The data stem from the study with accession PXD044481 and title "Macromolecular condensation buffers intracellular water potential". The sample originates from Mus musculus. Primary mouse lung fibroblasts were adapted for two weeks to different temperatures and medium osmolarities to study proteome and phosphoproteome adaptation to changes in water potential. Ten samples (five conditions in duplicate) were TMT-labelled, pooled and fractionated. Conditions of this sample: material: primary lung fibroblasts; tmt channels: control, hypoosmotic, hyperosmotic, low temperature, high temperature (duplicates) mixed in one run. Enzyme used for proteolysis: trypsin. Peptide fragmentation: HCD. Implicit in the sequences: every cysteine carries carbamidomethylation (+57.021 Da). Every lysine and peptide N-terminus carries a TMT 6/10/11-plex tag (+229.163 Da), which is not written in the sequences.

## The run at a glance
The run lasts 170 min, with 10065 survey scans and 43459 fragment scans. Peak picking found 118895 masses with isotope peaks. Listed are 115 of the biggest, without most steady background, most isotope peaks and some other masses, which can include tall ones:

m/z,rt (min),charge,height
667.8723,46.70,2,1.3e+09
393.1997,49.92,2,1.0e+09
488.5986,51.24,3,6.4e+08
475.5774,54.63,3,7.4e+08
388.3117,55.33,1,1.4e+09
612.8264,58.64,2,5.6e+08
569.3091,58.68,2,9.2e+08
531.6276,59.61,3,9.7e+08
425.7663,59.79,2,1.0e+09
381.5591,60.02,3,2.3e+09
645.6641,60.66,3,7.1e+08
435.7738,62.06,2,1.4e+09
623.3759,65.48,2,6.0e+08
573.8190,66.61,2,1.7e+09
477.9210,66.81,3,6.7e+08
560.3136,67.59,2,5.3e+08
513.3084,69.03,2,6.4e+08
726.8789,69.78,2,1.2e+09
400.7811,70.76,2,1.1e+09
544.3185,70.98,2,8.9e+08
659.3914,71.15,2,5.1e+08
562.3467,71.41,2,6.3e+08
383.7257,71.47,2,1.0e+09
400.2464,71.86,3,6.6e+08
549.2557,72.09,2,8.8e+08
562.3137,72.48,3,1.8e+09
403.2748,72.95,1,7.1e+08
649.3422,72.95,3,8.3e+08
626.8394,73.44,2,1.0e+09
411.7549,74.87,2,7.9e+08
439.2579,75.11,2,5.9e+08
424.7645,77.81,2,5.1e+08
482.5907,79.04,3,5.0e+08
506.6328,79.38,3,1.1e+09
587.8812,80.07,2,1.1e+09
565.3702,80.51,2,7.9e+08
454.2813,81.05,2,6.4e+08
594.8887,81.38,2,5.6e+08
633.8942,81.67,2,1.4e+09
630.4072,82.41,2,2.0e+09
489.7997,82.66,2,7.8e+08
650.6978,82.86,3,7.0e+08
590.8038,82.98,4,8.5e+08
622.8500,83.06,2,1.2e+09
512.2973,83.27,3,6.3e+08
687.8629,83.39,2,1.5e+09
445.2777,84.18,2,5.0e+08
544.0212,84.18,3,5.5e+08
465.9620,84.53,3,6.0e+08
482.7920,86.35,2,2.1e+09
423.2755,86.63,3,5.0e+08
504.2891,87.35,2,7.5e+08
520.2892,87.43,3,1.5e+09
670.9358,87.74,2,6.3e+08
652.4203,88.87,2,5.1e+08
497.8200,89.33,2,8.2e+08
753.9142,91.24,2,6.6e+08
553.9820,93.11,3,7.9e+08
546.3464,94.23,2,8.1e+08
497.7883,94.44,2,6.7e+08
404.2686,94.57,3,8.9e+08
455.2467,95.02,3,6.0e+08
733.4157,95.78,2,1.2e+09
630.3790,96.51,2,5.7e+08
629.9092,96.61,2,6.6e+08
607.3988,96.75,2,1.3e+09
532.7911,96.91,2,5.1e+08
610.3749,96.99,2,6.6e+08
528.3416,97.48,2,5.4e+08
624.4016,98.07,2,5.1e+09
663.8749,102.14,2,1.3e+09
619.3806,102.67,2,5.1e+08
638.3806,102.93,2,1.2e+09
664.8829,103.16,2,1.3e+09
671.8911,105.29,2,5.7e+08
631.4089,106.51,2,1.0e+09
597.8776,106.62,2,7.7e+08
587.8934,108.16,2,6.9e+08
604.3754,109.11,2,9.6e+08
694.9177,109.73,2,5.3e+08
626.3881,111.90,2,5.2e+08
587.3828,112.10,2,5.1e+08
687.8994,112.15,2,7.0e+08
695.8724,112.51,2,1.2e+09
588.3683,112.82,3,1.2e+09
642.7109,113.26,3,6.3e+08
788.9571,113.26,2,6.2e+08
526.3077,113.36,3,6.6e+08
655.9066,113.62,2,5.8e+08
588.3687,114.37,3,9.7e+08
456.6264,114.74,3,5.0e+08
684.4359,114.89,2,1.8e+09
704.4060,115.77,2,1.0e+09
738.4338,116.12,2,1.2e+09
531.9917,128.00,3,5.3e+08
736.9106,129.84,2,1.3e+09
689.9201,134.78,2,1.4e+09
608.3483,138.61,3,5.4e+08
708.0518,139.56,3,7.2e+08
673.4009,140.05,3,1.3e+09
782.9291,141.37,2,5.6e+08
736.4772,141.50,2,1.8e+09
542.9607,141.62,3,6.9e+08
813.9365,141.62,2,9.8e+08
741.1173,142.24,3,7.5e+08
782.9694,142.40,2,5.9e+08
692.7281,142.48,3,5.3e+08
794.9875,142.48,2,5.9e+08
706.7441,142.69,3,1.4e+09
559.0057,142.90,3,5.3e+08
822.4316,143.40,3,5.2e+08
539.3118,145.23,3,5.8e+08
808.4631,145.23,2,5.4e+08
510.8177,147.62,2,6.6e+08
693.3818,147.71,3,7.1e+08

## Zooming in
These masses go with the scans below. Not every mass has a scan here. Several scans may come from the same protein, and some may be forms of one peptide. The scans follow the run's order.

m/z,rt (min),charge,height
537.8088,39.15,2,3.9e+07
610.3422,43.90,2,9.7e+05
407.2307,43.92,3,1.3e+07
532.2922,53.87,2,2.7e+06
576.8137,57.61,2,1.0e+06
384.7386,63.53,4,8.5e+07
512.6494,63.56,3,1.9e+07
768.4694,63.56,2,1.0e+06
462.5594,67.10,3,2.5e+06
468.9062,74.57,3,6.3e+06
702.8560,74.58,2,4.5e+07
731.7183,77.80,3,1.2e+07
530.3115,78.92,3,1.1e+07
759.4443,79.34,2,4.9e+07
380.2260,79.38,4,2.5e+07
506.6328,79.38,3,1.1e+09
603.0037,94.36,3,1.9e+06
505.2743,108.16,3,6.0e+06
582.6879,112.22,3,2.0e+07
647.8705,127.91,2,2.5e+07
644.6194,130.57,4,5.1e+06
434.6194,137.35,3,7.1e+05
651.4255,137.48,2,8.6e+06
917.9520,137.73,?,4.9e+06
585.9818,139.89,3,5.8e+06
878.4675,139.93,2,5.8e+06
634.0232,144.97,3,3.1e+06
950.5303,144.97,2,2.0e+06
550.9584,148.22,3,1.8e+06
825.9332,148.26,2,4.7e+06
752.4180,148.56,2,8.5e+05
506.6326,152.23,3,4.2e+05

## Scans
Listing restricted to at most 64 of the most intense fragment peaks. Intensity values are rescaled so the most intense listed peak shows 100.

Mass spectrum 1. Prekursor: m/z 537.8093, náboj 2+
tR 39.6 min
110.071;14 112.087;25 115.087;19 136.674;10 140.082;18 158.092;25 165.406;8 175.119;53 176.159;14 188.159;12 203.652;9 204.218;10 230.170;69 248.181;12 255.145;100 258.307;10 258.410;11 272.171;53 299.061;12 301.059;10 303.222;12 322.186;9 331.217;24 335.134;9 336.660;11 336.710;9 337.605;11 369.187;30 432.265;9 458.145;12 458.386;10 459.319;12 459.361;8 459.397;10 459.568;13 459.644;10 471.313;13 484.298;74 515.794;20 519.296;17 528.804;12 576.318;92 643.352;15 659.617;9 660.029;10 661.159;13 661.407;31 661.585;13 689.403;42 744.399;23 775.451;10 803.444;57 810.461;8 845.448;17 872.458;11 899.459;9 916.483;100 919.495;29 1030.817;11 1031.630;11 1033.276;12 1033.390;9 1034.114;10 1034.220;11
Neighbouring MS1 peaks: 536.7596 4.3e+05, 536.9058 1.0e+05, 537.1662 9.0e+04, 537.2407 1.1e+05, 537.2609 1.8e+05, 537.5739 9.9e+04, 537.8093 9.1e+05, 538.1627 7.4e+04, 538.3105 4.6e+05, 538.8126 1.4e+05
Assignment: TTQATAPR, toss-up, 45%; or something unlisted, toss-up, 55%
From: Mesoderm posterior protein 2 (Mesp2, O08574), if the peptide is right
Peaks accounted for:
y1 +R	175.12
y2 +P	272.17
y6	643.35
y7 +T	744.40
b1 +T	331.22
b2 +T	432.27
b6	803.44
y1-NH3	158.09
y2-NH3	255.15
a1	303.22
a6	775.45
parent-H2O 2+	528.80
imm. R-NH3	112.09
tag ion	230.17

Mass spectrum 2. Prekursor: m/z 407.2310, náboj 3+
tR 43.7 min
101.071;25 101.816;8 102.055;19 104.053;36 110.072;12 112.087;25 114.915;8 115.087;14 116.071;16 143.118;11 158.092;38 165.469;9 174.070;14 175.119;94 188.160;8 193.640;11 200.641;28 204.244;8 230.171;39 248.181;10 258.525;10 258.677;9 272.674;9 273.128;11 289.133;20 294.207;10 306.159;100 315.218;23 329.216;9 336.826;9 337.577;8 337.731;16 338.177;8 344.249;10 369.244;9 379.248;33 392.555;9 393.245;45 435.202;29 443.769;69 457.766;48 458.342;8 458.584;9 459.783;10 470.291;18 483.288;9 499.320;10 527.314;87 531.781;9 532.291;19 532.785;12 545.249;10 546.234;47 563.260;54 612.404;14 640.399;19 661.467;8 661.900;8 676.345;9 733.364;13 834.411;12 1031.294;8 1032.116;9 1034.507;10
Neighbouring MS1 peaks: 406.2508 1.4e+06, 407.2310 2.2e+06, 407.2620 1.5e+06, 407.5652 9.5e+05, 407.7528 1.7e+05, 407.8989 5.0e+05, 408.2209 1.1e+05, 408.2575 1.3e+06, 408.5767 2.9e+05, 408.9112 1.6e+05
Assignment: RTGIQEMR, near certain, 99%
From: Splicing factor 3B subunit 2 (Sf3b2, Q3UJB0)
Peaks accounted for:
y1 +R	175.12
y2 +M	306.16
y3 +E	435.20
y4 +Q	563.26
y5 +I	676.35
y6 +G	733.36
y7 +T	834.41
b1 2+ +R	193.64
b3 2+ +TG	272.67
b4 2+ +I	329.22
b5 2+ +Q	393.25
b6 2+ +E	457.77
y1-NH3	158.09
y2-NH3	289.13
y4-H2O	545.25
y4-NH3	546.23
y4-H2O 2+	273.13
b2-NH3	470.29
b3-NH3	527.31
b4-NH3	640.40
imm. Q	101.07
imm. E	102.06
imm. M	104.05
imm. R-NH3	112.09
tag ion	230.17

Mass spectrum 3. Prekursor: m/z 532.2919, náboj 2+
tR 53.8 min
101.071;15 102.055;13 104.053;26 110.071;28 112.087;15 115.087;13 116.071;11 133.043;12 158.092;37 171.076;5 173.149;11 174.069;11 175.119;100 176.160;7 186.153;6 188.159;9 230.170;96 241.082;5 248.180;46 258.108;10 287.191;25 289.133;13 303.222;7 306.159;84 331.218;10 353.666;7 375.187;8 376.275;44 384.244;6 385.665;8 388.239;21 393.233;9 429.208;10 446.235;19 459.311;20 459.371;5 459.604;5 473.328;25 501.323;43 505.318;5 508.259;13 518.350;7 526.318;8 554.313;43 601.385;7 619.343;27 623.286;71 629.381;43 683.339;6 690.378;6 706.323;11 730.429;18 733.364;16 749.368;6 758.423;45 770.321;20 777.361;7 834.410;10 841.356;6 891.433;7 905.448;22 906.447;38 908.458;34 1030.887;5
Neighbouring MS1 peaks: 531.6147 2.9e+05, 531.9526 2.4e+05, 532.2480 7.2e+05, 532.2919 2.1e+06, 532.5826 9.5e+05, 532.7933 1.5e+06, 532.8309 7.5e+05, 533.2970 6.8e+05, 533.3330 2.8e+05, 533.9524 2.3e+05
Relative to scan 2, this peptide measures about 156.10 Da lighter. Shared peaks include that scan's y1, y2 and y6.
Assignment: TGIQEMR, very likely, 95%
From: Splicing factor 3B subunit 2 (Sf3b2, Q3UJB0)
Peaks accounted for:
y1 +R	175.12
y2 +M	306.16
y6	733.36
b1 +T	331.22
b2 +G	388.24
b3 +I	501.32
b4 +Q	629.38
b5 +E	758.42
y1-NH3	158.09
y2-NH3	289.13
a1	303.22
a3	473.33
a4	601.39
a5	730.43
imm. Q	101.07
imm. E	102.06
imm. M	104.05
imm. R-NH3	112.09
tag ion	230.17
Another precursor seems to contribute: YDDM(ox)AACM(ox)K, charge 3, m/z 532.25; its peaks: y1 376.28, b2 508.26, b3 623.29, y3 683.34, b4 770.32, b5 841.36

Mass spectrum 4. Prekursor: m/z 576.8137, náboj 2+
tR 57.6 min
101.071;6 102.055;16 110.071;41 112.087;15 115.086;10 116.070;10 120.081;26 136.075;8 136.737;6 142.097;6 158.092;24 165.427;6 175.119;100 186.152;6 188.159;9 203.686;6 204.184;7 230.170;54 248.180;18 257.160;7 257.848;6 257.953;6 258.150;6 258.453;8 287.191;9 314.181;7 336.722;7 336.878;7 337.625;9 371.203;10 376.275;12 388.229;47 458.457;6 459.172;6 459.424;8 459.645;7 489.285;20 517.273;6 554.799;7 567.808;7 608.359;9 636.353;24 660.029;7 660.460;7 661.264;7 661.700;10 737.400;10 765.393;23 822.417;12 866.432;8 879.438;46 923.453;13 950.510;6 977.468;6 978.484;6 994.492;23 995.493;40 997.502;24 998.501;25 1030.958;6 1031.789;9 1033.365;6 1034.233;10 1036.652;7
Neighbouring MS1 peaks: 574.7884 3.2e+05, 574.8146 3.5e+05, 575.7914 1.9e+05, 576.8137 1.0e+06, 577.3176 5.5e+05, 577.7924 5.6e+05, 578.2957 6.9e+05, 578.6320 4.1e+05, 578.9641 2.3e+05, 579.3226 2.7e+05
Assignment: GTTFEGGVR, near certain, 99%
From: Arylsulfatase A (Arsa, P50428)
Peaks accounted for:
y1 +R	175.12
y4 +GGV	388.23
y5 +E	517.27
y8 +TTF	866.43
b1 +G	287.19
b3 +TT	489.29
b4 +F	636.35
b5 +E	765.39
b6 +G	822.42
b7 +G	879.44
y1-NH3	158.09
y2-NH3	257.16
y3-NH3	314.18
y4-NH3	371.20
a4	608.36
a5	737.40
parent-H2O 2+	567.81
imm. E	102.06
imm. R-NH3	112.09
imm. F	120.08
tag ion	230.17

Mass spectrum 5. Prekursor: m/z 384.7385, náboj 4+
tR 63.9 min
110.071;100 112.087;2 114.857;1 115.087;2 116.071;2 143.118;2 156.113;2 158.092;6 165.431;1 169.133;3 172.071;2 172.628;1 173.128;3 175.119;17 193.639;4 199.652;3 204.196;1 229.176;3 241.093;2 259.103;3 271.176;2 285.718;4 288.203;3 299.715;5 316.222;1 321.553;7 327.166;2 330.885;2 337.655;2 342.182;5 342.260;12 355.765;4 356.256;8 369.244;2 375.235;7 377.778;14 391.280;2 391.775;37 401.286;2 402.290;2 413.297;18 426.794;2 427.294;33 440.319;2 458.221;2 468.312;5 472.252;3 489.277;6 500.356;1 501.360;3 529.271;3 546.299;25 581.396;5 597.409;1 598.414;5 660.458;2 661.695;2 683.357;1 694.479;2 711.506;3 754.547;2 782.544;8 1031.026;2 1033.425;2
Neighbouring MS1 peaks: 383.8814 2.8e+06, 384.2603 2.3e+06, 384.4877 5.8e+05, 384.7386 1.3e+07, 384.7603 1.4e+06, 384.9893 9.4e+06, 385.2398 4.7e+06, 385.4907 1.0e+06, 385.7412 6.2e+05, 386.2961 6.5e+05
Assignment: RVLIAAHGNSLR, near certain, 99%
From: Phosphoglycerate mutase 1 (Pgam1, Q9DBJ1) (or a close relative)
Peaks accounted for:
y1 +R	175.12
y2 +L	288.20
y3 +S	375.24
y4 +N	489.28
y5 +G	546.30
y6 +H	683.36
y6 2+	342.18
b1 2+ +R	193.64
b3 2+ +VL	299.72
b4 +I	711.51
b4 2+	356.26
b5 +A	782.54
b5 2+	391.78
b6 2+ +A	427.29
b7 3+ +H	330.89
y1-NH3	158.09
y2-NH3	271.18
y4-NH3	472.25
y5-NH3	529.27
b2-NH3	468.31
b3-NH3	581.40
b4-NH3	694.48
a5	754.55
int(GN)	172.07
int(GNS-H2O)	241.09
int(GNS)	259.10
imm. H	110.07
imm. R-NH3	112.09

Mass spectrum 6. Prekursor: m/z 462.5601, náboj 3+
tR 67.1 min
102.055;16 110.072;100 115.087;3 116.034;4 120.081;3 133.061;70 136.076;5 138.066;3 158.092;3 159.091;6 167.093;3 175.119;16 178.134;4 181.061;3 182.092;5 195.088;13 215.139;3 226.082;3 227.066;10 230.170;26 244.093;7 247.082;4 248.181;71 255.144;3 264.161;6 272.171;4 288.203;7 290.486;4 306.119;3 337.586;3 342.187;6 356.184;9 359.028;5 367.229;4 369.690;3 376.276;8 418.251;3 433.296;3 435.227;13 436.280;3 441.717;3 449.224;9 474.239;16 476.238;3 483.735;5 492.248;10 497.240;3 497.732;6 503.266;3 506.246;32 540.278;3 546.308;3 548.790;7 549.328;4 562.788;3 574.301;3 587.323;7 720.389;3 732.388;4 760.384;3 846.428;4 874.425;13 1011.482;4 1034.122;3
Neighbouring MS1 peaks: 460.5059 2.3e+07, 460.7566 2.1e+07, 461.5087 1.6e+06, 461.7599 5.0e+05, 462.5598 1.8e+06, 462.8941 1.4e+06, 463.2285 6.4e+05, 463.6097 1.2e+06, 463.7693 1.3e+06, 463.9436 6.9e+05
Assignment: HGESAWNLEN, near certain, 98%
From: Phosphoglycerate mutase 1 (Pgam1, Q9DBJ1)
Peaks accounted for:
y1 +N	133.06
b1 +H	367.23
b5 2+	356.18
b6 2+ +W	449.22
b7 +N	1011.48
b7 2+	506.25
b8 2+ +L	562.79
y1-NH3	116.03
y2-H2O	244.09
b7-H2O 2+	497.24
b7-NH3 2+	497.73
imm. E	102.06
imm. H	110.07
imm. W	159.09
tag ion	230.17

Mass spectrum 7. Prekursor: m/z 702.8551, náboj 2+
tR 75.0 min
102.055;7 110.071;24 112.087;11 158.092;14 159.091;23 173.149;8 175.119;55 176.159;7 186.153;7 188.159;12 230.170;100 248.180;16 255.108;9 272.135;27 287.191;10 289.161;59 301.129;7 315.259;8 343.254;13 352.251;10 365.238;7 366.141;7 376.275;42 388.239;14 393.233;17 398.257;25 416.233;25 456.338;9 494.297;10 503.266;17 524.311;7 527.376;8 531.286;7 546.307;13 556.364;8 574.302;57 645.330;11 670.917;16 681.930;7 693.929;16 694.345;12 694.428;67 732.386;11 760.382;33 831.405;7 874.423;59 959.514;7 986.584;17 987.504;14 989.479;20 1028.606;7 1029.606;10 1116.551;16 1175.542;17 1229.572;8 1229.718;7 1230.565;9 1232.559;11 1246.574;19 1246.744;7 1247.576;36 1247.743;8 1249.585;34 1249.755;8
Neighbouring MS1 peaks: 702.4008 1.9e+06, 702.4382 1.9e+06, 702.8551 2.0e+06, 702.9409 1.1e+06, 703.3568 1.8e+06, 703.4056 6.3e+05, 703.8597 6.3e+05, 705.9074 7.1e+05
Assignment: GESAWNLENR, near certain, 99%
From: Phosphoglycerate mutase 1 (Pgam1, Q9DBJ1)
Peaks accounted for:
y1 +R	175.12
y2 +N	289.16
y4 +LE	531.29
y5 +N	645.33
y6 +W	831.41
y8 +SA	989.48
b1 +G	287.19
b2 +E	416.23
b3 +S	503.27
b4 +A	574.30
b5 +W	760.38
b6 +N	874.42
b7 +L	987.50
b8 +E	1116.55
y1-NH3	158.09
y2-NH3	272.14
a2	388.24
a4	546.31
a5	732.39
a7	959.51
parent-NH3 2+	694.35
int(WN)	301.13
imm. E	102.06
imm. R-NH3	112.09
imm. W	159.09
tag ion	230.17

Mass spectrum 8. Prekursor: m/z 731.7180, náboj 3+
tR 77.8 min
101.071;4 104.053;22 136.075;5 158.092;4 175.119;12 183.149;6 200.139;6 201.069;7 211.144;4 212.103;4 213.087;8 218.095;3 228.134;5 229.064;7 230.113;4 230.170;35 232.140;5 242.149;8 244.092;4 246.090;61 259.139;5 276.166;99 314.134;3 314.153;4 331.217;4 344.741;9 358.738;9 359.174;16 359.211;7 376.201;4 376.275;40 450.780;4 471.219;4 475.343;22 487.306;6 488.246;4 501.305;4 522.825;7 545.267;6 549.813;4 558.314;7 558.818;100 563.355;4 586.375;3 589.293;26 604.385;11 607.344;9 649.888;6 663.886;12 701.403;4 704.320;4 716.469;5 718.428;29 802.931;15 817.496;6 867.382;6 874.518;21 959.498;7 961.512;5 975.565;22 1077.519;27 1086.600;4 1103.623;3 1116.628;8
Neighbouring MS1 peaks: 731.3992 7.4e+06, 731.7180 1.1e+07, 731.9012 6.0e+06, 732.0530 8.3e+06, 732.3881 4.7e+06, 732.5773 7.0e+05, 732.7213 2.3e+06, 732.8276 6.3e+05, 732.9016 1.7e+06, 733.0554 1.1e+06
Assignment: EKPSTDPLYDTPDTR, near certain, 99%
From: Ras and Rab interactor 1 (Rin1, Q921Q7)
Peaks accounted for:
y1 +R	175.12
y2 +T	276.17
y4 +PD	488.25
y5 +T	589.29
y6 +D	704.32
y7 +Y	867.38
y9 +PL	1077.52
b1 +E	359.21
b2 +K	716.47
b2 2+	358.74
b4 2+ +PS	450.78
b5 2+ +T	501.31
b6 +D	1116.63
b6 2+	558.82
b7 2+ +P	607.34
b8 2+ +L	663.89
b10 2+ +YD	802.93
b13 2+ +TPD	959.50
y1-NH3	158.09
y2-NH3	259.14
y4-NH3	471.22
b6-H2O 2+	549.81
a1	331.22
int(PL-CO)	183.15
int(PL)	211.14
int(DP)	213.09
int(TDP)	314.13
imm. Y	136.08
tag ion	230.17

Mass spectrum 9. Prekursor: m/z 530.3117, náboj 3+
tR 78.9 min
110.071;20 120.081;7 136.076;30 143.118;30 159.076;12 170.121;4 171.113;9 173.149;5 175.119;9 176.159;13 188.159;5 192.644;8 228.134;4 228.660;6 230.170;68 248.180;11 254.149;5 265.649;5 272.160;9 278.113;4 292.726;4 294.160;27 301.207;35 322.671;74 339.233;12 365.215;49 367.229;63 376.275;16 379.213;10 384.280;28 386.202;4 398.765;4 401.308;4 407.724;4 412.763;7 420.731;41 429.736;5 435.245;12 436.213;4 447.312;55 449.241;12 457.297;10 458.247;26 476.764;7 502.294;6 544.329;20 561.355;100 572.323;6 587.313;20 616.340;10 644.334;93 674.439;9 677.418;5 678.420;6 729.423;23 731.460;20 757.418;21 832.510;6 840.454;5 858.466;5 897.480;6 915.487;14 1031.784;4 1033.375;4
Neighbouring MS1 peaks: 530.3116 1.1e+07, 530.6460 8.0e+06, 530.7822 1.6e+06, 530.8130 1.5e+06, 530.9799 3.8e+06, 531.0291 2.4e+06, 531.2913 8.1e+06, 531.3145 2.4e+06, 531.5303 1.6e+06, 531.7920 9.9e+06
Assignment: HYGGLTGLNKA, near certain, 99%
From: Phosphoglycerate mutase 1 (Pgam1, Q9DBJ1) (or a close relative)
Peaks accounted for:
y2 +KA	447.31
y3 +N	561.36
y4 +L	674.44
y5 +G	731.46
y6 +T	832.51
b1 +H	367.23
b2 2+ +Y	265.65
b3 +G	587.31
b3 2+	294.16
b4 +G	644.33
b4 2+	322.67
b5 +L	757.42
b5 2+	379.21
b6 +T	858.47
b6 2+	429.74
b7 +G	915.49
b7 2+	458.25
y3-NH3	544.33
b6-H2O	840.45
b6-H2O 2+	420.73
b7-H2O	897.48
b7-H2O 2+	449.24
a1	339.23
a2	502.29
a4	616.34
a5	729.42
int(GL-CO)	143.12
int(TG)	159.08
int(GL)	171.11
int(LN)	228.13
int(GLT-H2O)	254.15
int(GLT)	272.16
int(YGG)	278.11
int(TGLN)	386.20
imm. H	110.07
imm. Y	136.08
tag ion	230.17

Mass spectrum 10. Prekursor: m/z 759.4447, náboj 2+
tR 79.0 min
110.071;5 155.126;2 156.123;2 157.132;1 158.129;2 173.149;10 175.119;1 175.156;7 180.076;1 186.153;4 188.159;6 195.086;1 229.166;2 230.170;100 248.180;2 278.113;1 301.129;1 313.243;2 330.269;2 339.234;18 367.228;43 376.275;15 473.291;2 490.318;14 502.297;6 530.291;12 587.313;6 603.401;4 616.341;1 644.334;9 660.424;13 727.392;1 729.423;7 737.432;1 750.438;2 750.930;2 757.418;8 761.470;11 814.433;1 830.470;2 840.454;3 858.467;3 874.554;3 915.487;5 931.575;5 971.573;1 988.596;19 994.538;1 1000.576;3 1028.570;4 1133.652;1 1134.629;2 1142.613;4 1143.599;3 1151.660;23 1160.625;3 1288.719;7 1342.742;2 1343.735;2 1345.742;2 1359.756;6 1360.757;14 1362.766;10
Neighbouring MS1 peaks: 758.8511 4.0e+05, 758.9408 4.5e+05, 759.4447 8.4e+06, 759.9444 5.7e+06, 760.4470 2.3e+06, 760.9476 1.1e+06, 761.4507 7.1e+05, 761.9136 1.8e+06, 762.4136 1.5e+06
Relative to scan 9, the neutral mass is about 71.04 Da lighter. Recurring here: scan 9's b1, b3, b4, b5, b6 and b7. Moved by the same mass: scan 9's y2 to 376.28 (y1 here), y3 to 490.32 (y2 here), y4 to 603.40 (y3 here), y5 to 660.42 (y4 here), y6 to 761.47 (y5 here).
Assignment: HYGGLTGLNK, near certain, 99%
From: Phosphoglycerate mutase 1 (Pgam1, Q9DBJ1) (or a close relative)
Peaks accounted for:
y1 +K	376.28
y2 +N	490.32
y3 +L	603.40
y4 +G	660.42
y5 +T	761.47
y6 +L	874.55
y7 +G	931.58
y8 +G	988.60
y9 +Y	1151.66
b1 +H	367.23
b2 +Y	530.29
b3 +G	587.31
b4 +G	644.33
b5 +L	757.42
b6 +T	858.47
b7 +G	915.49
b8 +L	1028.57
b9 +N	1142.61
y2-NH3	473.29
y8-NH3	971.57
y9-H2O	1133.65
y9-NH3	1134.63
b6-H2O	840.45
a1	339.23
a2	502.30
a4	616.34
a5	729.42
a6	830.47
a8	1000.58
parent-H2O 2+	750.44
parent-NH3 2+	750.93
int(YGG)	278.11
imm. H	110.07
tag ion	230.17

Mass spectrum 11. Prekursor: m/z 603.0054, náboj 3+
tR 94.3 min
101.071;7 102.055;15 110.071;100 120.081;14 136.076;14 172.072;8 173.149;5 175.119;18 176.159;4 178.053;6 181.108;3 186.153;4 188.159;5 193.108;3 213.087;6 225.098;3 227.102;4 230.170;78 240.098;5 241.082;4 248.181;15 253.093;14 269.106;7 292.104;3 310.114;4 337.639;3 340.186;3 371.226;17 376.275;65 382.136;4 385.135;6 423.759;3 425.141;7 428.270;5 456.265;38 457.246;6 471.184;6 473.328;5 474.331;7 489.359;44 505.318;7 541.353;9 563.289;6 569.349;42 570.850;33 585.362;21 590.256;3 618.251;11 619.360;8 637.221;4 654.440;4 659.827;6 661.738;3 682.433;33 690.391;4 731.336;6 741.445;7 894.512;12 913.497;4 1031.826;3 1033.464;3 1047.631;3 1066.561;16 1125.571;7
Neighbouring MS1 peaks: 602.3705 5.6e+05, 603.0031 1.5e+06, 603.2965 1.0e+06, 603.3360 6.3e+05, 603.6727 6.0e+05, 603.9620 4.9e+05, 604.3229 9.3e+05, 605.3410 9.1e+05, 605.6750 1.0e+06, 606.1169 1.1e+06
Assignment: PEILPDGDHDLK, near certain, 99%
From: Fructose-bisphosphate aldolase A (Aldoa, P05064) (or a close relative)
Peaks accounted for:
y1 +K	376.28
y2 +L	489.36
y4 +HD	741.45
y4 2+	371.23
y6 +GD	913.50
y6 2+	457.25
y8 +PD	1125.57
y8 2+	563.29
b2 +PE	456.27
b3 +I	569.35
b4 +L	682.43
b6 +PD	894.51
b8 +GD	1066.56
b10 2+ +HD	659.83
a2	428.27
a3	541.35
a4	654.44
int(PD)	213.09
int(DH-CO)	225.10
int(DH)	253.09
int(GDH)	310.11
int(PDGD)	385.14
int(DGDH)	425.14
int(PDGDHD)	637.22
imm. E	102.06
imm. H	110.07
tag ion	230.17

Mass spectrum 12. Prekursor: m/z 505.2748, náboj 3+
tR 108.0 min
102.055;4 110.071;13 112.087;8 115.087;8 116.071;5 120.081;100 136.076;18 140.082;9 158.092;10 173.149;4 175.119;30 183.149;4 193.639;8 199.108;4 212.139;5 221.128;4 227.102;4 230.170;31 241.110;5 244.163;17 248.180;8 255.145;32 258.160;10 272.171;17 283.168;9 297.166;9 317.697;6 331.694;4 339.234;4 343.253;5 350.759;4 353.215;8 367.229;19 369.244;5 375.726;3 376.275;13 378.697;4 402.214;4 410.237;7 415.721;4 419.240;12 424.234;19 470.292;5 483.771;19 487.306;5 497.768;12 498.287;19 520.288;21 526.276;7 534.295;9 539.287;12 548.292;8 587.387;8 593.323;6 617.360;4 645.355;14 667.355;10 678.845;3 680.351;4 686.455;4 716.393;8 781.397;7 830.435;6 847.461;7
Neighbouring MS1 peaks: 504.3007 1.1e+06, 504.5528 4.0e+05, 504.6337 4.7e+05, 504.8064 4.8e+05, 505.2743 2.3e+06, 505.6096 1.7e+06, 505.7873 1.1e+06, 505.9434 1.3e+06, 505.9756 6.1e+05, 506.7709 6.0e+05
Assignment: REFANFTFPR, near certain, 99%
From: Sorting nexin-27 (Snx27, Q3UHD6)
Peaks accounted for:
y1 +R	175.12
y2 +P	272.17
y3 +F	419.24
y4 +T	520.29
y5 +F	667.36
y6 +N	781.40
b1 2+ +R	193.64
b2 2+ +E	258.16
b3 2+ +F	331.69
b5 +AN	847.46
b5 2+	424.23
b6 2+ +F	497.77
b7 2+ +T	548.29
y1-NH3	158.09
y2-NH3	255.15
y3-NH3	402.21
b2-NH3	498.29
b3-NH3	645.36
b4-NH3	716.39
b5-NH3	830.44
b5-NH3 2+	415.72
b7-H2O 2+	539.29
imm. E	102.06
imm. R-NH3	112.09
imm. F	120.08
tag ion	230.17

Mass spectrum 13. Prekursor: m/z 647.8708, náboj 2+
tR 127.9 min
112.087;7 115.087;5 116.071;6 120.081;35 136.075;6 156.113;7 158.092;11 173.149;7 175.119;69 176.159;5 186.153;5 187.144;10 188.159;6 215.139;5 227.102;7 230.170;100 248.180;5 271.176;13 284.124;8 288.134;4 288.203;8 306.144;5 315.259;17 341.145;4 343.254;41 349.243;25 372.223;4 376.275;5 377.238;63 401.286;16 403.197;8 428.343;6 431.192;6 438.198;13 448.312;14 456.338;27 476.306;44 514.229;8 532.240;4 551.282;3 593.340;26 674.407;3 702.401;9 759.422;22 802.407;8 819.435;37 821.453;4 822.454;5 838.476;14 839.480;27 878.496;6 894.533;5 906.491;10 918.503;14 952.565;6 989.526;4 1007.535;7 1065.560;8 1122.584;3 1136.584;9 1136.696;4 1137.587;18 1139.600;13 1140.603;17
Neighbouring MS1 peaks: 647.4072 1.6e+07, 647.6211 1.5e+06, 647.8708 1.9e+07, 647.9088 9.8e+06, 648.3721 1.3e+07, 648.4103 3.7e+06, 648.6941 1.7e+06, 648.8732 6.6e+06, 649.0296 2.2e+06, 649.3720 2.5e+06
Assignment: FVPEGFTIR, near certain, 99%
From: [F-actin]-monooxygenase MICAL1 (Mical1, Q8VDP3)
Peaks accounted for:
y1 +R	175.12
y2 +I	288.20
y5 +GFT	593.34
y7 +PE	819.44
y8 +V	918.50
b1 +F	377.24
b2 +V	476.31
b4 +PE	702.40
b5 +G	759.42
b6 +F	906.49
b7 +T	1007.54
y1-NH3	158.09
y2-NH3	271.18
y3-NH3	372.22
y7-NH3	802.41
b7-H2O	989.53
a1	349.24
a2	448.31
a4	674.41
a6	878.50
int(TI-CO)	187.14
int(TI)	215.14
int(PE)	227.10
int(PEG)	284.12
int(GFT-H2O)	288.13
int(GFT)	306.14
int(PEGF)	431.19
int(PEGFT)	532.24
imm. R-NH3	112.09
imm. F	120.08
tag ion	230.17

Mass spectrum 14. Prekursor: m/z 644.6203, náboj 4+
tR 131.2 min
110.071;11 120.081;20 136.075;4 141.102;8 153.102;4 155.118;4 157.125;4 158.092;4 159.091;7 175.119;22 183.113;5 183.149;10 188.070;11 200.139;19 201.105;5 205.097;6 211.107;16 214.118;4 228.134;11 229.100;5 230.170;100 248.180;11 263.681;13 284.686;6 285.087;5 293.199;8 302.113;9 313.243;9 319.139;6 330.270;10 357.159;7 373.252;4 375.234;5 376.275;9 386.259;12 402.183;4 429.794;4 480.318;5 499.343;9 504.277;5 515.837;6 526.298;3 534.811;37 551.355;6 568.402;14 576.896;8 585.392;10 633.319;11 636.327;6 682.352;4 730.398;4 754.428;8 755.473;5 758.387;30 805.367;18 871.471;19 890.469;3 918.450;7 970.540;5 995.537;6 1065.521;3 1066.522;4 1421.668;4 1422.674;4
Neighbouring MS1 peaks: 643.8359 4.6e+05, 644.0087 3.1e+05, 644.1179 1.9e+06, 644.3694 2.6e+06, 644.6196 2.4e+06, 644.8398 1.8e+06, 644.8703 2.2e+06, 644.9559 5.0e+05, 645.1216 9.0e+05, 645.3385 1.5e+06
Assignment: KPIKPMQFLGDEETVR, very likely, 90%
From: Phosphoglycerate mutase 1 (Pgam1, Q9DBJ1)
Peaks accounted for:
y1 +R	175.12
y3 +TV	375.23
y4 +E	504.28
y5 +E	633.32
y7 +GD	805.37
y8 +L	918.45
y9 +F	1065.52
y12 +PMQ	1421.67
y1-NH3	158.09
imm. F	120.08
tag ion	230.17
y9 isotope	1066.52
y12 isotope	1422.67

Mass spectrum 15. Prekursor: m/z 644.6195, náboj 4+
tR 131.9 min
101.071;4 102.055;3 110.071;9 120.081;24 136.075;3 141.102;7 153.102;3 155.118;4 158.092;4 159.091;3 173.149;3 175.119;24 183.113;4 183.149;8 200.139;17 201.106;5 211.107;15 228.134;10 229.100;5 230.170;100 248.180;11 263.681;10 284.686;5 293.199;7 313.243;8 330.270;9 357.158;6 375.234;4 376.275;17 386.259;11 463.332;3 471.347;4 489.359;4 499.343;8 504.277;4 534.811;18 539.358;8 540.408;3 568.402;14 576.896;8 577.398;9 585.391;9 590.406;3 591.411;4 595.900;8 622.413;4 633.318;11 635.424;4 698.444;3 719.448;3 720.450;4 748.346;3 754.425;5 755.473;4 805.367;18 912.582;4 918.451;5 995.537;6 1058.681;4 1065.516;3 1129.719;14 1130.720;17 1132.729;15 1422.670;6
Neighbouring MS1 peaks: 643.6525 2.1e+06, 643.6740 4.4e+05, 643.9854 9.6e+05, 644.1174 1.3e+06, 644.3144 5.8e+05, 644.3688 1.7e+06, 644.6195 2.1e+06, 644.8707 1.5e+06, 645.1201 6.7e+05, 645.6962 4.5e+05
Same precursor as scan 14. Shared peaks include that scan's y1, y3, y4, y5, y7, y8 and y9.
Assignment: KPIKPMQFLGDEETVR, very likely, 90%
From: Phosphoglycerate mutase 1 (Pgam1, Q9DBJ1)
Peaks accounted for:
y1 +R	175.12
y3 +TV	375.23
y4 +E	504.28
y5 +E	633.32
y6 +D	748.35
y7 +G	805.37
y8 +L	918.45
y9 +F	1065.52
y1-NH3	158.09
imm. Q	101.07
imm. E	102.06
imm. F	120.08
tag ion	230.17

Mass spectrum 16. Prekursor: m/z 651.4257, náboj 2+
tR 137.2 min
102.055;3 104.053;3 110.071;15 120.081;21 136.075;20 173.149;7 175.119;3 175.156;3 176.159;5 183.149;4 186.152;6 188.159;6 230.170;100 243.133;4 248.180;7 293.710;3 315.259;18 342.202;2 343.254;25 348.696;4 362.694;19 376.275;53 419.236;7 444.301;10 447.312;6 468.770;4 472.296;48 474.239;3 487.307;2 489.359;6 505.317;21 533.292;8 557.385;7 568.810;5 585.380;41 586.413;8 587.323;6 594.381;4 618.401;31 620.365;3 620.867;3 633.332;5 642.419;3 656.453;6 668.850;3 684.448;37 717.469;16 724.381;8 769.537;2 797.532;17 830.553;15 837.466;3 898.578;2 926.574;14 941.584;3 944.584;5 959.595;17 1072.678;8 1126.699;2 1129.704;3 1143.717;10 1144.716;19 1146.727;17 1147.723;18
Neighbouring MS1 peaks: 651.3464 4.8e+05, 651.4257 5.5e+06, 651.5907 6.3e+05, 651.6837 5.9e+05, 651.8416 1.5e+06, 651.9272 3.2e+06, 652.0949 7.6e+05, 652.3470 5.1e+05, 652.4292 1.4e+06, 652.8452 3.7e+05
Assignment: LELVLEK, likely, 80%; or LELVIEK, long shot, 15%
I/L variants: identical fragment masses.
From: Ras and Rab interactor 1 (Rin1, Q921Q7) (or a close relative)
Peaks accounted for, taking the likeliest candidate:
y1 +K	376.28
y2 +E	505.32
y3 +L	618.40
y4 +V	717.47
y5 +L	830.55
y6 +E	959.60
b1 +L	343.25
b2 +E	472.30
b3 +L	585.38
b4 +V	684.45
b5 +L	797.53
b6 +E	926.57
y2-H2O	487.31
y6-H2O	941.58
a1	315.26
a2	444.30
a3	557.39
a4	656.45
a5	769.54
a6	898.58
parent-H2O 2+	642.42
int(EL)	243.13
int(ELV)	342.20
imm. E	102.06
tag ion	230.17

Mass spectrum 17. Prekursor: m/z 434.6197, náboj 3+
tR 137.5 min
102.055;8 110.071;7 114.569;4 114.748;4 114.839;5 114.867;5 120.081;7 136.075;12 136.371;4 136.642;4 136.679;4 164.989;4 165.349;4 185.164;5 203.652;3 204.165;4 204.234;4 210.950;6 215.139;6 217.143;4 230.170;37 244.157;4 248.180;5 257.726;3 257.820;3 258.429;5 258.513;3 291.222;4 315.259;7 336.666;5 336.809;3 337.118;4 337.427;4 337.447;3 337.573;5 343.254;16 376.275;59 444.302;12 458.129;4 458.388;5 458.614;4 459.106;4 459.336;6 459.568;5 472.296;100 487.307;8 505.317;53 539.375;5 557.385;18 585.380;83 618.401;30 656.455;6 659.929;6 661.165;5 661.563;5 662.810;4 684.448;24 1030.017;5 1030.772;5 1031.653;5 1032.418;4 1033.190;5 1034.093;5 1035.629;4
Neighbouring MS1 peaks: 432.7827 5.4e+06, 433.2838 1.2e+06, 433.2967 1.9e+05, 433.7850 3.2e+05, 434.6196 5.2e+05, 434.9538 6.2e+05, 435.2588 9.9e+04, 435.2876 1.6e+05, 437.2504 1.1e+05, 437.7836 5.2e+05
Assignment: LELVLEK, likely, 80%; or LELVIEK, long shot, 15%
I/L variants: identical fragment masses.
From: Ras and Rab interactor 1 (Rin1, Q921Q7) (or a close relative)
Peaks accounted for, taking the likeliest candidate:
y1 +K	376.28
y2 +E	505.32
y3 +L	618.40
b1 +L	343.25
b2 +E	472.30
b3 +L	585.38
b4 +V	684.45
y2-H2O	487.31
y2-H2O 2+	244.16
a1	315.26
a2	444.30
a3	557.39
a4	656.46
imm. E	102.06
tag ion	230.17

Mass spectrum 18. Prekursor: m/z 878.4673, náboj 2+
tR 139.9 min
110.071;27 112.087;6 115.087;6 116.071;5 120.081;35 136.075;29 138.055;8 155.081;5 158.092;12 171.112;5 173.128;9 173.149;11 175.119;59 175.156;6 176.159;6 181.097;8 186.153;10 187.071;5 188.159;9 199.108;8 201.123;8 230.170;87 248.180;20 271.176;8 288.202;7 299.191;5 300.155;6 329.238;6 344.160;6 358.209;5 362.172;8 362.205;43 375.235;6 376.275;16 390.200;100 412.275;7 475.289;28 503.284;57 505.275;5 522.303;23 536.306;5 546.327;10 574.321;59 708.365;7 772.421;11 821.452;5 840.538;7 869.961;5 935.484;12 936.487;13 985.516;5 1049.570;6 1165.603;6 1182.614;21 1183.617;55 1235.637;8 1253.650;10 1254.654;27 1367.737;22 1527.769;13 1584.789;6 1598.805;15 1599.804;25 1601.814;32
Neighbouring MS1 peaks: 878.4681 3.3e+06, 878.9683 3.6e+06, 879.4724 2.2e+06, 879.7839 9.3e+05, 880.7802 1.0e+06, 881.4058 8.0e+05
Assignment: CLAPTYLGEFSLR, near certain, 99%
From: Deoxyhypusine synthase (Dhps, Q3TXU5)
Peaks accounted for:
y1 +R	175.12
y2 +L	288.20
y3 +S	375.24
y4 +F	522.30
y6 +GE	708.37
y7 +L	821.45
y10 +PTY	1182.61
y11 +A	1253.65
b1 +C	390.20
b2 +L	503.28
b3 +A	574.32
b5 +PT	772.42
b6 +Y	935.48
y1-NH3	158.09
y2-NH3	271.18
y3-NH3	358.21
y4-NH3	505.28
y11-H2O	1235.64
a1	362.21
a2	475.29
a3	546.33
parent-NH3 2+	869.96
int(LG)	171.11
int(SL-CO)	173.13
int(PT-H2O)	181.10
int(GE)	187.07
int(PT)	199.11
int(SL)	201.12
int(LGE)	300.16
int(PTY-H2O)	344.16
int(PTY)	362.17
imm. R-NH3	112.09
imm. F	120.08
imm. Y	136.08
tag ion	230.17
b6 isotope	936.49

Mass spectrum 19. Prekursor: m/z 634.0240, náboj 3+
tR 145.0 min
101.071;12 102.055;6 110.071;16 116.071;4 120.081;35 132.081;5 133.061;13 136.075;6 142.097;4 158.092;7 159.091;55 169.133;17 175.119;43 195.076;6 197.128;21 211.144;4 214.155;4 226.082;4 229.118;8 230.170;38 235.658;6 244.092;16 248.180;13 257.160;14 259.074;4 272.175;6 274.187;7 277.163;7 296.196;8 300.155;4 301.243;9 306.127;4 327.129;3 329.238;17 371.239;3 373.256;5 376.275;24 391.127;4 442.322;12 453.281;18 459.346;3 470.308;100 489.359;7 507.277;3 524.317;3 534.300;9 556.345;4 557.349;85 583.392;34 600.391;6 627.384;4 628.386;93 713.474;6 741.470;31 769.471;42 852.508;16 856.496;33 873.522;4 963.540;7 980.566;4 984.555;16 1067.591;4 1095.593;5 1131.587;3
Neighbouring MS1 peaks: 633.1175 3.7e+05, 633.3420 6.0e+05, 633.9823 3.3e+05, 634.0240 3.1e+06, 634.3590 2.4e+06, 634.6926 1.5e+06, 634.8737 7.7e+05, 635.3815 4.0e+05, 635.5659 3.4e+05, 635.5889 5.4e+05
Assignment: VLDAIDQM(ox)WLPVVR, near certain, 99%
From: Phosphoglycerate mutase 1 (Pgam1, Q9DBJ1)
Peaks accounted for:
y1 +R	175.12
y2 +V	274.19
y3 +V	373.26
y4 +P	470.31
y4 2+	235.66
y5 +L	583.39
y6 +W	769.47
b1 +V	329.24
b2 +L	442.32
b3 +D	557.35
b4 +A	628.39
b5 +I	741.47
b6 +D	856.50
b7 +Q	984.56
b8 +M(ox)	1131.59
y1-NH3	158.09
y2-NH3	257.16
y4-NH3	453.28
y7-CH4SO	852.51
y8-CH4SO	980.57
y9-CH4SO	1095.59
b8-CH4SO	1067.59
a1	301.24
a4	600.39
a5	713.47
int(PV-CO)	169.13
int(PV)	197.13
int(LP)	211.14
int(LD)	229.12
int(DQ)	244.09
int(PVV)	296.20
int(LDA)	300.16
int(DQM(ox))	391.13
imm. Q	101.07
imm. W	159.09
tag ion	230.17

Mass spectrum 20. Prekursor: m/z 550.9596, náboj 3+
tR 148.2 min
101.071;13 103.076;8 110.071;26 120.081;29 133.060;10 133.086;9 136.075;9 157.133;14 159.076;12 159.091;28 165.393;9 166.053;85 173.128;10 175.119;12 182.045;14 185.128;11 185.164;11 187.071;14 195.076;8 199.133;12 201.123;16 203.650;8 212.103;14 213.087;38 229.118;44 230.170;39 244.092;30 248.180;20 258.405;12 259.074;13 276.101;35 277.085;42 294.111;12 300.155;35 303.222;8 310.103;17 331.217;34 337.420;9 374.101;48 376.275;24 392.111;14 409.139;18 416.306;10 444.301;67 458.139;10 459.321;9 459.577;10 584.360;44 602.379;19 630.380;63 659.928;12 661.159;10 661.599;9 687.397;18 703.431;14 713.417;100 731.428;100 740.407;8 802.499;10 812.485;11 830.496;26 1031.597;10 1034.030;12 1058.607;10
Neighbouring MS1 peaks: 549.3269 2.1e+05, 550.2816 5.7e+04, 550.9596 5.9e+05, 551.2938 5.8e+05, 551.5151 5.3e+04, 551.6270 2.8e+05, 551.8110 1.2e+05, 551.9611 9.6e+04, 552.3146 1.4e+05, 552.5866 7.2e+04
Assignment: TLWTVLDAIDQM(ox), near certain, 99%
From: Phosphoglycerate mutase 1 (Pgam1, Q9DBJ1)
Peaks accounted for:
y1 +M(ox)	166.05
y2 +Q	294.11
y3 +D	409.14
b1 +T	331.22
b2 +L	444.30
b3 +W	630.38
b4 +T	731.43
b5 +V	830.50
b7 +LD	1058.61
y2-H2O	276.10
y2-NH3	277.09
y3-NH3	392.11
b4-H2O	713.42
b5-H2O	812.49
a1	303.22
a2	416.31
a3	602.38
a4	703.43
a5	802.50
int(AI-CO)	157.13
int(DA-CO)	159.08
int(TV-CO)	173.13
int(AI)	185.13
int(DA)	187.07
int(TV)	201.12
int(LD)	229.12
int(DQ)	244.09
int(LDA)	300.16
imm. Q	101.07
imm. W	159.09
tag ion	230.17

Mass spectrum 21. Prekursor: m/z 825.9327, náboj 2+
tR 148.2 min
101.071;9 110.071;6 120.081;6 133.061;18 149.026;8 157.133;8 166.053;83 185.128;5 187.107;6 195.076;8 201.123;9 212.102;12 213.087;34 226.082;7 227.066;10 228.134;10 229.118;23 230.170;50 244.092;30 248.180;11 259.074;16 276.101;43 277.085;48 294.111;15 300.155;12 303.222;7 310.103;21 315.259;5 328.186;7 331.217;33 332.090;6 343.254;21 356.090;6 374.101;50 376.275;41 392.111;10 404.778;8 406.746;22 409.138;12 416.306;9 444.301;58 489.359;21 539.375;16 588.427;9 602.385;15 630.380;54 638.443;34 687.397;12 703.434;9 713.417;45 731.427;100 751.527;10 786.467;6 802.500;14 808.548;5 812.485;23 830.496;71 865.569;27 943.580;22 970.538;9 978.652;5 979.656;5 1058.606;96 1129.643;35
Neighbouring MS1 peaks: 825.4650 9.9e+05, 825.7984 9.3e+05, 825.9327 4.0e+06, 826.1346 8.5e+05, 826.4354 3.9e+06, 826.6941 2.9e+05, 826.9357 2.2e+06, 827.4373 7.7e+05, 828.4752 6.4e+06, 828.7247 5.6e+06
The same neutral mass as scan 20, in a different charge state and at about the same time. Recurring here: scan 20's b2, b3, b4, b5, b7, y1, y2 and y3.
Assignment: TLWTVLDAIDQM(ox), near certain, 99%
From: Phosphoglycerate mutase 1 (Pgam1, Q9DBJ1)
Peaks accounted for:
y1 +M(ox)	166.05
y2 +Q	294.11
y3 +D	409.14
b1 +T	331.22
b2 +L	444.30
b3 +W	630.38
b4 +T	731.43
b5 +V	830.50
b6 +L	943.58
b7 +D	1058.61
b8 +A	1129.64
y2-H2O	276.10
y2-NH3	277.09
y3-NH3	392.11
b4-H2O	713.42
b5-H2O	812.49
a1	303.22
a2	416.31
a3	602.39
a4	703.43
a5	802.50
int(AI-CO)	157.13
int(AI)	185.13
int(TV)	201.12
int(LD)	229.12
int(DQ)	244.09
int(LDA)	300.16
int(VLD)	328.19
imm. Q	101.07
tag ion	230.17

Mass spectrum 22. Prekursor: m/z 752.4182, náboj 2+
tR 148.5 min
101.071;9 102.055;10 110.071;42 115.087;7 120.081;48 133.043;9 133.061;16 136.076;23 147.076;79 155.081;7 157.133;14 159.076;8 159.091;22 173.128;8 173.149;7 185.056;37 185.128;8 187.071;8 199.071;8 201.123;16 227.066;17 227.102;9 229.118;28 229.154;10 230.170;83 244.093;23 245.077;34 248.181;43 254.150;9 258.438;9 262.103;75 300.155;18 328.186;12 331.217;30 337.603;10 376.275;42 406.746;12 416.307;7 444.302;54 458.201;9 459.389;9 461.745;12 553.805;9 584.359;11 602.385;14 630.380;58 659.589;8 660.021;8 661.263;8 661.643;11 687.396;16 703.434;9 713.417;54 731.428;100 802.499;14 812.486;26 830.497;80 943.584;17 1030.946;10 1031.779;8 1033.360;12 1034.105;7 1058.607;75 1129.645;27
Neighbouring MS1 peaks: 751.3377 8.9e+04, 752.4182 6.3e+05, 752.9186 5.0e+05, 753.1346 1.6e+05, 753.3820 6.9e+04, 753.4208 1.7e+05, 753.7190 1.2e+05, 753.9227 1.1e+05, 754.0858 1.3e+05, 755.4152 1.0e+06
Relative to scan 21, this peptide measures about 147.03 Da lighter. Shared peaks include scan 21's b1, b2, b3, b4, b5, b6, b7 and b8. Shifted by that mass: scan 21's y2 to 147.08 (y1 here), y3 to 262.10 (y2 here).
Assignment: TLWTVLDAIDQ, near certain, 99%
From: Phosphoglycerate mutase 1 (Pgam1, Q9DBJ1)
Peaks accounted for:
y1 +Q	147.08
y2 +D	262.10
b1 +T	331.22
b2 +L	444.30
b3 +W	630.38
b4 +T	731.43
b5 +V	830.50
b6 +L	943.58
b7 +D	1058.61
b8 +A	1129.65
y2-H2O	244.09
y2-NH3	245.08
b4-H2O	713.42
b5-H2O	812.49
a2	416.31
a3	602.39
a4	703.43
a5	802.50
int(AI-CO)	157.13
int(DA-CO)	159.08
int(TV-CO)	173.13
int(AI)	185.13
int(DA)	187.07
int(TV)	201.12
int(LD)	229.12
int(LDA)	300.16
int(VLD)	328.19
imm. Q	101.07
imm. W	159.09
tag ion	230.17

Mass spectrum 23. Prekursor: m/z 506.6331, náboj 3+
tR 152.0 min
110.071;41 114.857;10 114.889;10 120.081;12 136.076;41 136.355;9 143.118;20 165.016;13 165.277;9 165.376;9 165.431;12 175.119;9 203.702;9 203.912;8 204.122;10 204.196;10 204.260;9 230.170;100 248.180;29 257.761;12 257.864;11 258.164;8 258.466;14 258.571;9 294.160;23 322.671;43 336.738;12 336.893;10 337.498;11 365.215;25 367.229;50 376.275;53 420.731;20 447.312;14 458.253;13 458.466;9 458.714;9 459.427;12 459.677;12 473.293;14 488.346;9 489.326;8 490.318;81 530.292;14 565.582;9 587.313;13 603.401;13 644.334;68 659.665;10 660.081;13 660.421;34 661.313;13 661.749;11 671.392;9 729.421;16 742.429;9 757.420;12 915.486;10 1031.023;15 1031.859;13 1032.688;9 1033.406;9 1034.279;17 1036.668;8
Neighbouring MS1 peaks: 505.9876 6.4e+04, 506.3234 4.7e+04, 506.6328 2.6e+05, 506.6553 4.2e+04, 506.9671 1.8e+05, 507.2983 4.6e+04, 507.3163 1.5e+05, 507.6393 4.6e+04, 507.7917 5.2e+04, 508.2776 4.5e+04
The same neutral mass as scan 10, in a different charge state, but 73 min later. Shared peaks include scan 10's b3, b4, b5, b7, y1, y2, y3 and y4.
Assignment: HYGGLTGLNK, near certain, 99%
From: Phosphoglycerate mutase 1 (Pgam1, Q9DBJ1) (or a close relative)
Peaks accounted for:
y1 +K	376.28
y2 +N	490.32
y3 +L	603.40
y4 +G	660.42
b1 +H	367.23
b2 +Y	530.29
b3 +G	587.31
b3 2+	294.16
b4 +G	644.33
b4 2+	322.67
b5 +L	757.42
b7 +TG	915.49
y2-NH3	473.29
b6-H2O 2+	420.73
a5	729.42
imm. H	110.07
imm. Y	136.08
tag ion	230.17

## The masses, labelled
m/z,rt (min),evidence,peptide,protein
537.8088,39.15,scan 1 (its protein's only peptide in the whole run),TTQATAPR (only a guess),"Mesp2, if the peptide is right (rests on one peptide)"
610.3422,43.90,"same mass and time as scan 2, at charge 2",RTGIQEMR,Sf3b2
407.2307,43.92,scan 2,RTGIQEMR,Sf3b2
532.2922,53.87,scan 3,TGIQEMR,Sf3b2
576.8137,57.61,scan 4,GTTFEGGVR,Arsa
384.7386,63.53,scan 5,RVLIAAHGNSLR,Pgam1 (or a close relative)
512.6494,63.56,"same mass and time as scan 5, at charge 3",RVLIAAHGNSLR,Pgam1 (or a close relative)
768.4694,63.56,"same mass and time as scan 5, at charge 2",RVLIAAHGNSLR,Pgam1 (or a close relative)
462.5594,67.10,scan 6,HGESAWNLEN,Pgam1
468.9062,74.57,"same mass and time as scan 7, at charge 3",GESAWNLENR,Pgam1
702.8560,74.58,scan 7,GESAWNLENR,Pgam1
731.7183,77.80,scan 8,EKPSTDPLYDTPDTR,Rin1
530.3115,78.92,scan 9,HYGGLTGLNKA,Pgam1 (or a close relative)
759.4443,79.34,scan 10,HYGGLTGLNK,Pgam1 (or a close relative)
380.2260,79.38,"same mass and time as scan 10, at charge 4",HYGGLTGLNK,Pgam1 (or a close relative)
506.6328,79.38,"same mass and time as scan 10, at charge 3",HYGGLTGLNK,Pgam1 (or a close relative)
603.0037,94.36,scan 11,PEILPDGDHDLK,Aldoa (or a close relative)
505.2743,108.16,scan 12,REFANFTFPR,Snx27
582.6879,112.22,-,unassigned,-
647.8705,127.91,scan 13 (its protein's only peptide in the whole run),FVPEGFTIR,Mical1 (rests on one peptide)
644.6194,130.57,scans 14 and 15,KPIKPMQFLGDEETVR,Pgam1
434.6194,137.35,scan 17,LELVLEK (I or L uncertain),Rin1 (or a close relative)
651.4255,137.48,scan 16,LELVLEK (I or L uncertain),Rin1 (or a close relative)
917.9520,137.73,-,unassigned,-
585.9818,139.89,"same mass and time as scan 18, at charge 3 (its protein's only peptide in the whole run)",CLAPTYLGEFSLR,Dhps (rests on one peptide)
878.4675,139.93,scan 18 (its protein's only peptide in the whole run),CLAPTYLGEFSLR,Dhps (rests on one peptide)
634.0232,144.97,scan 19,VLDAIDQM(ox)WLPVVR,Pgam1
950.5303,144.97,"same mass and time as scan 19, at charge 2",VLDAIDQM(ox)WLPVVR,Pgam1
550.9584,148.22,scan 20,TLWTVLDAIDQM(ox),Pgam1
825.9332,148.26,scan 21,TLWTVLDAIDQM(ox),Pgam1
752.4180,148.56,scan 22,TLWTVLDAIDQ,Pgam1
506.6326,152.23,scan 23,HYGGLTGLNK,Pgam1 (or a close relative)

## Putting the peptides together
- Scans 2 and 3: 2 peptides of Splicing factor 3B subunit 2 (Sf3b2, Q3UJB0). These scans cover residues 513-520 of its 878 residues.
- Scans 5, 6, 7, 9, 10, 14, 15, 19, 20, 21, 22 and 23: 9 peptides of Phosphoglycerate mutase 1 (Pgam1, Q9DBJ1). These scans cover residues 11-21, 66-83, 91-101, 180-191 and 225-240 of its 254 residues. 3 of the peptides could also come from a close relative.
- Scans 8, 16 and 17: 2 peptides of Ras and Rab interactor 1 (Rin1, Q921Q7). These scans cover residues 27-41 and 417-423 of its 763 residues. 1 of the peptides could also come from a close relative.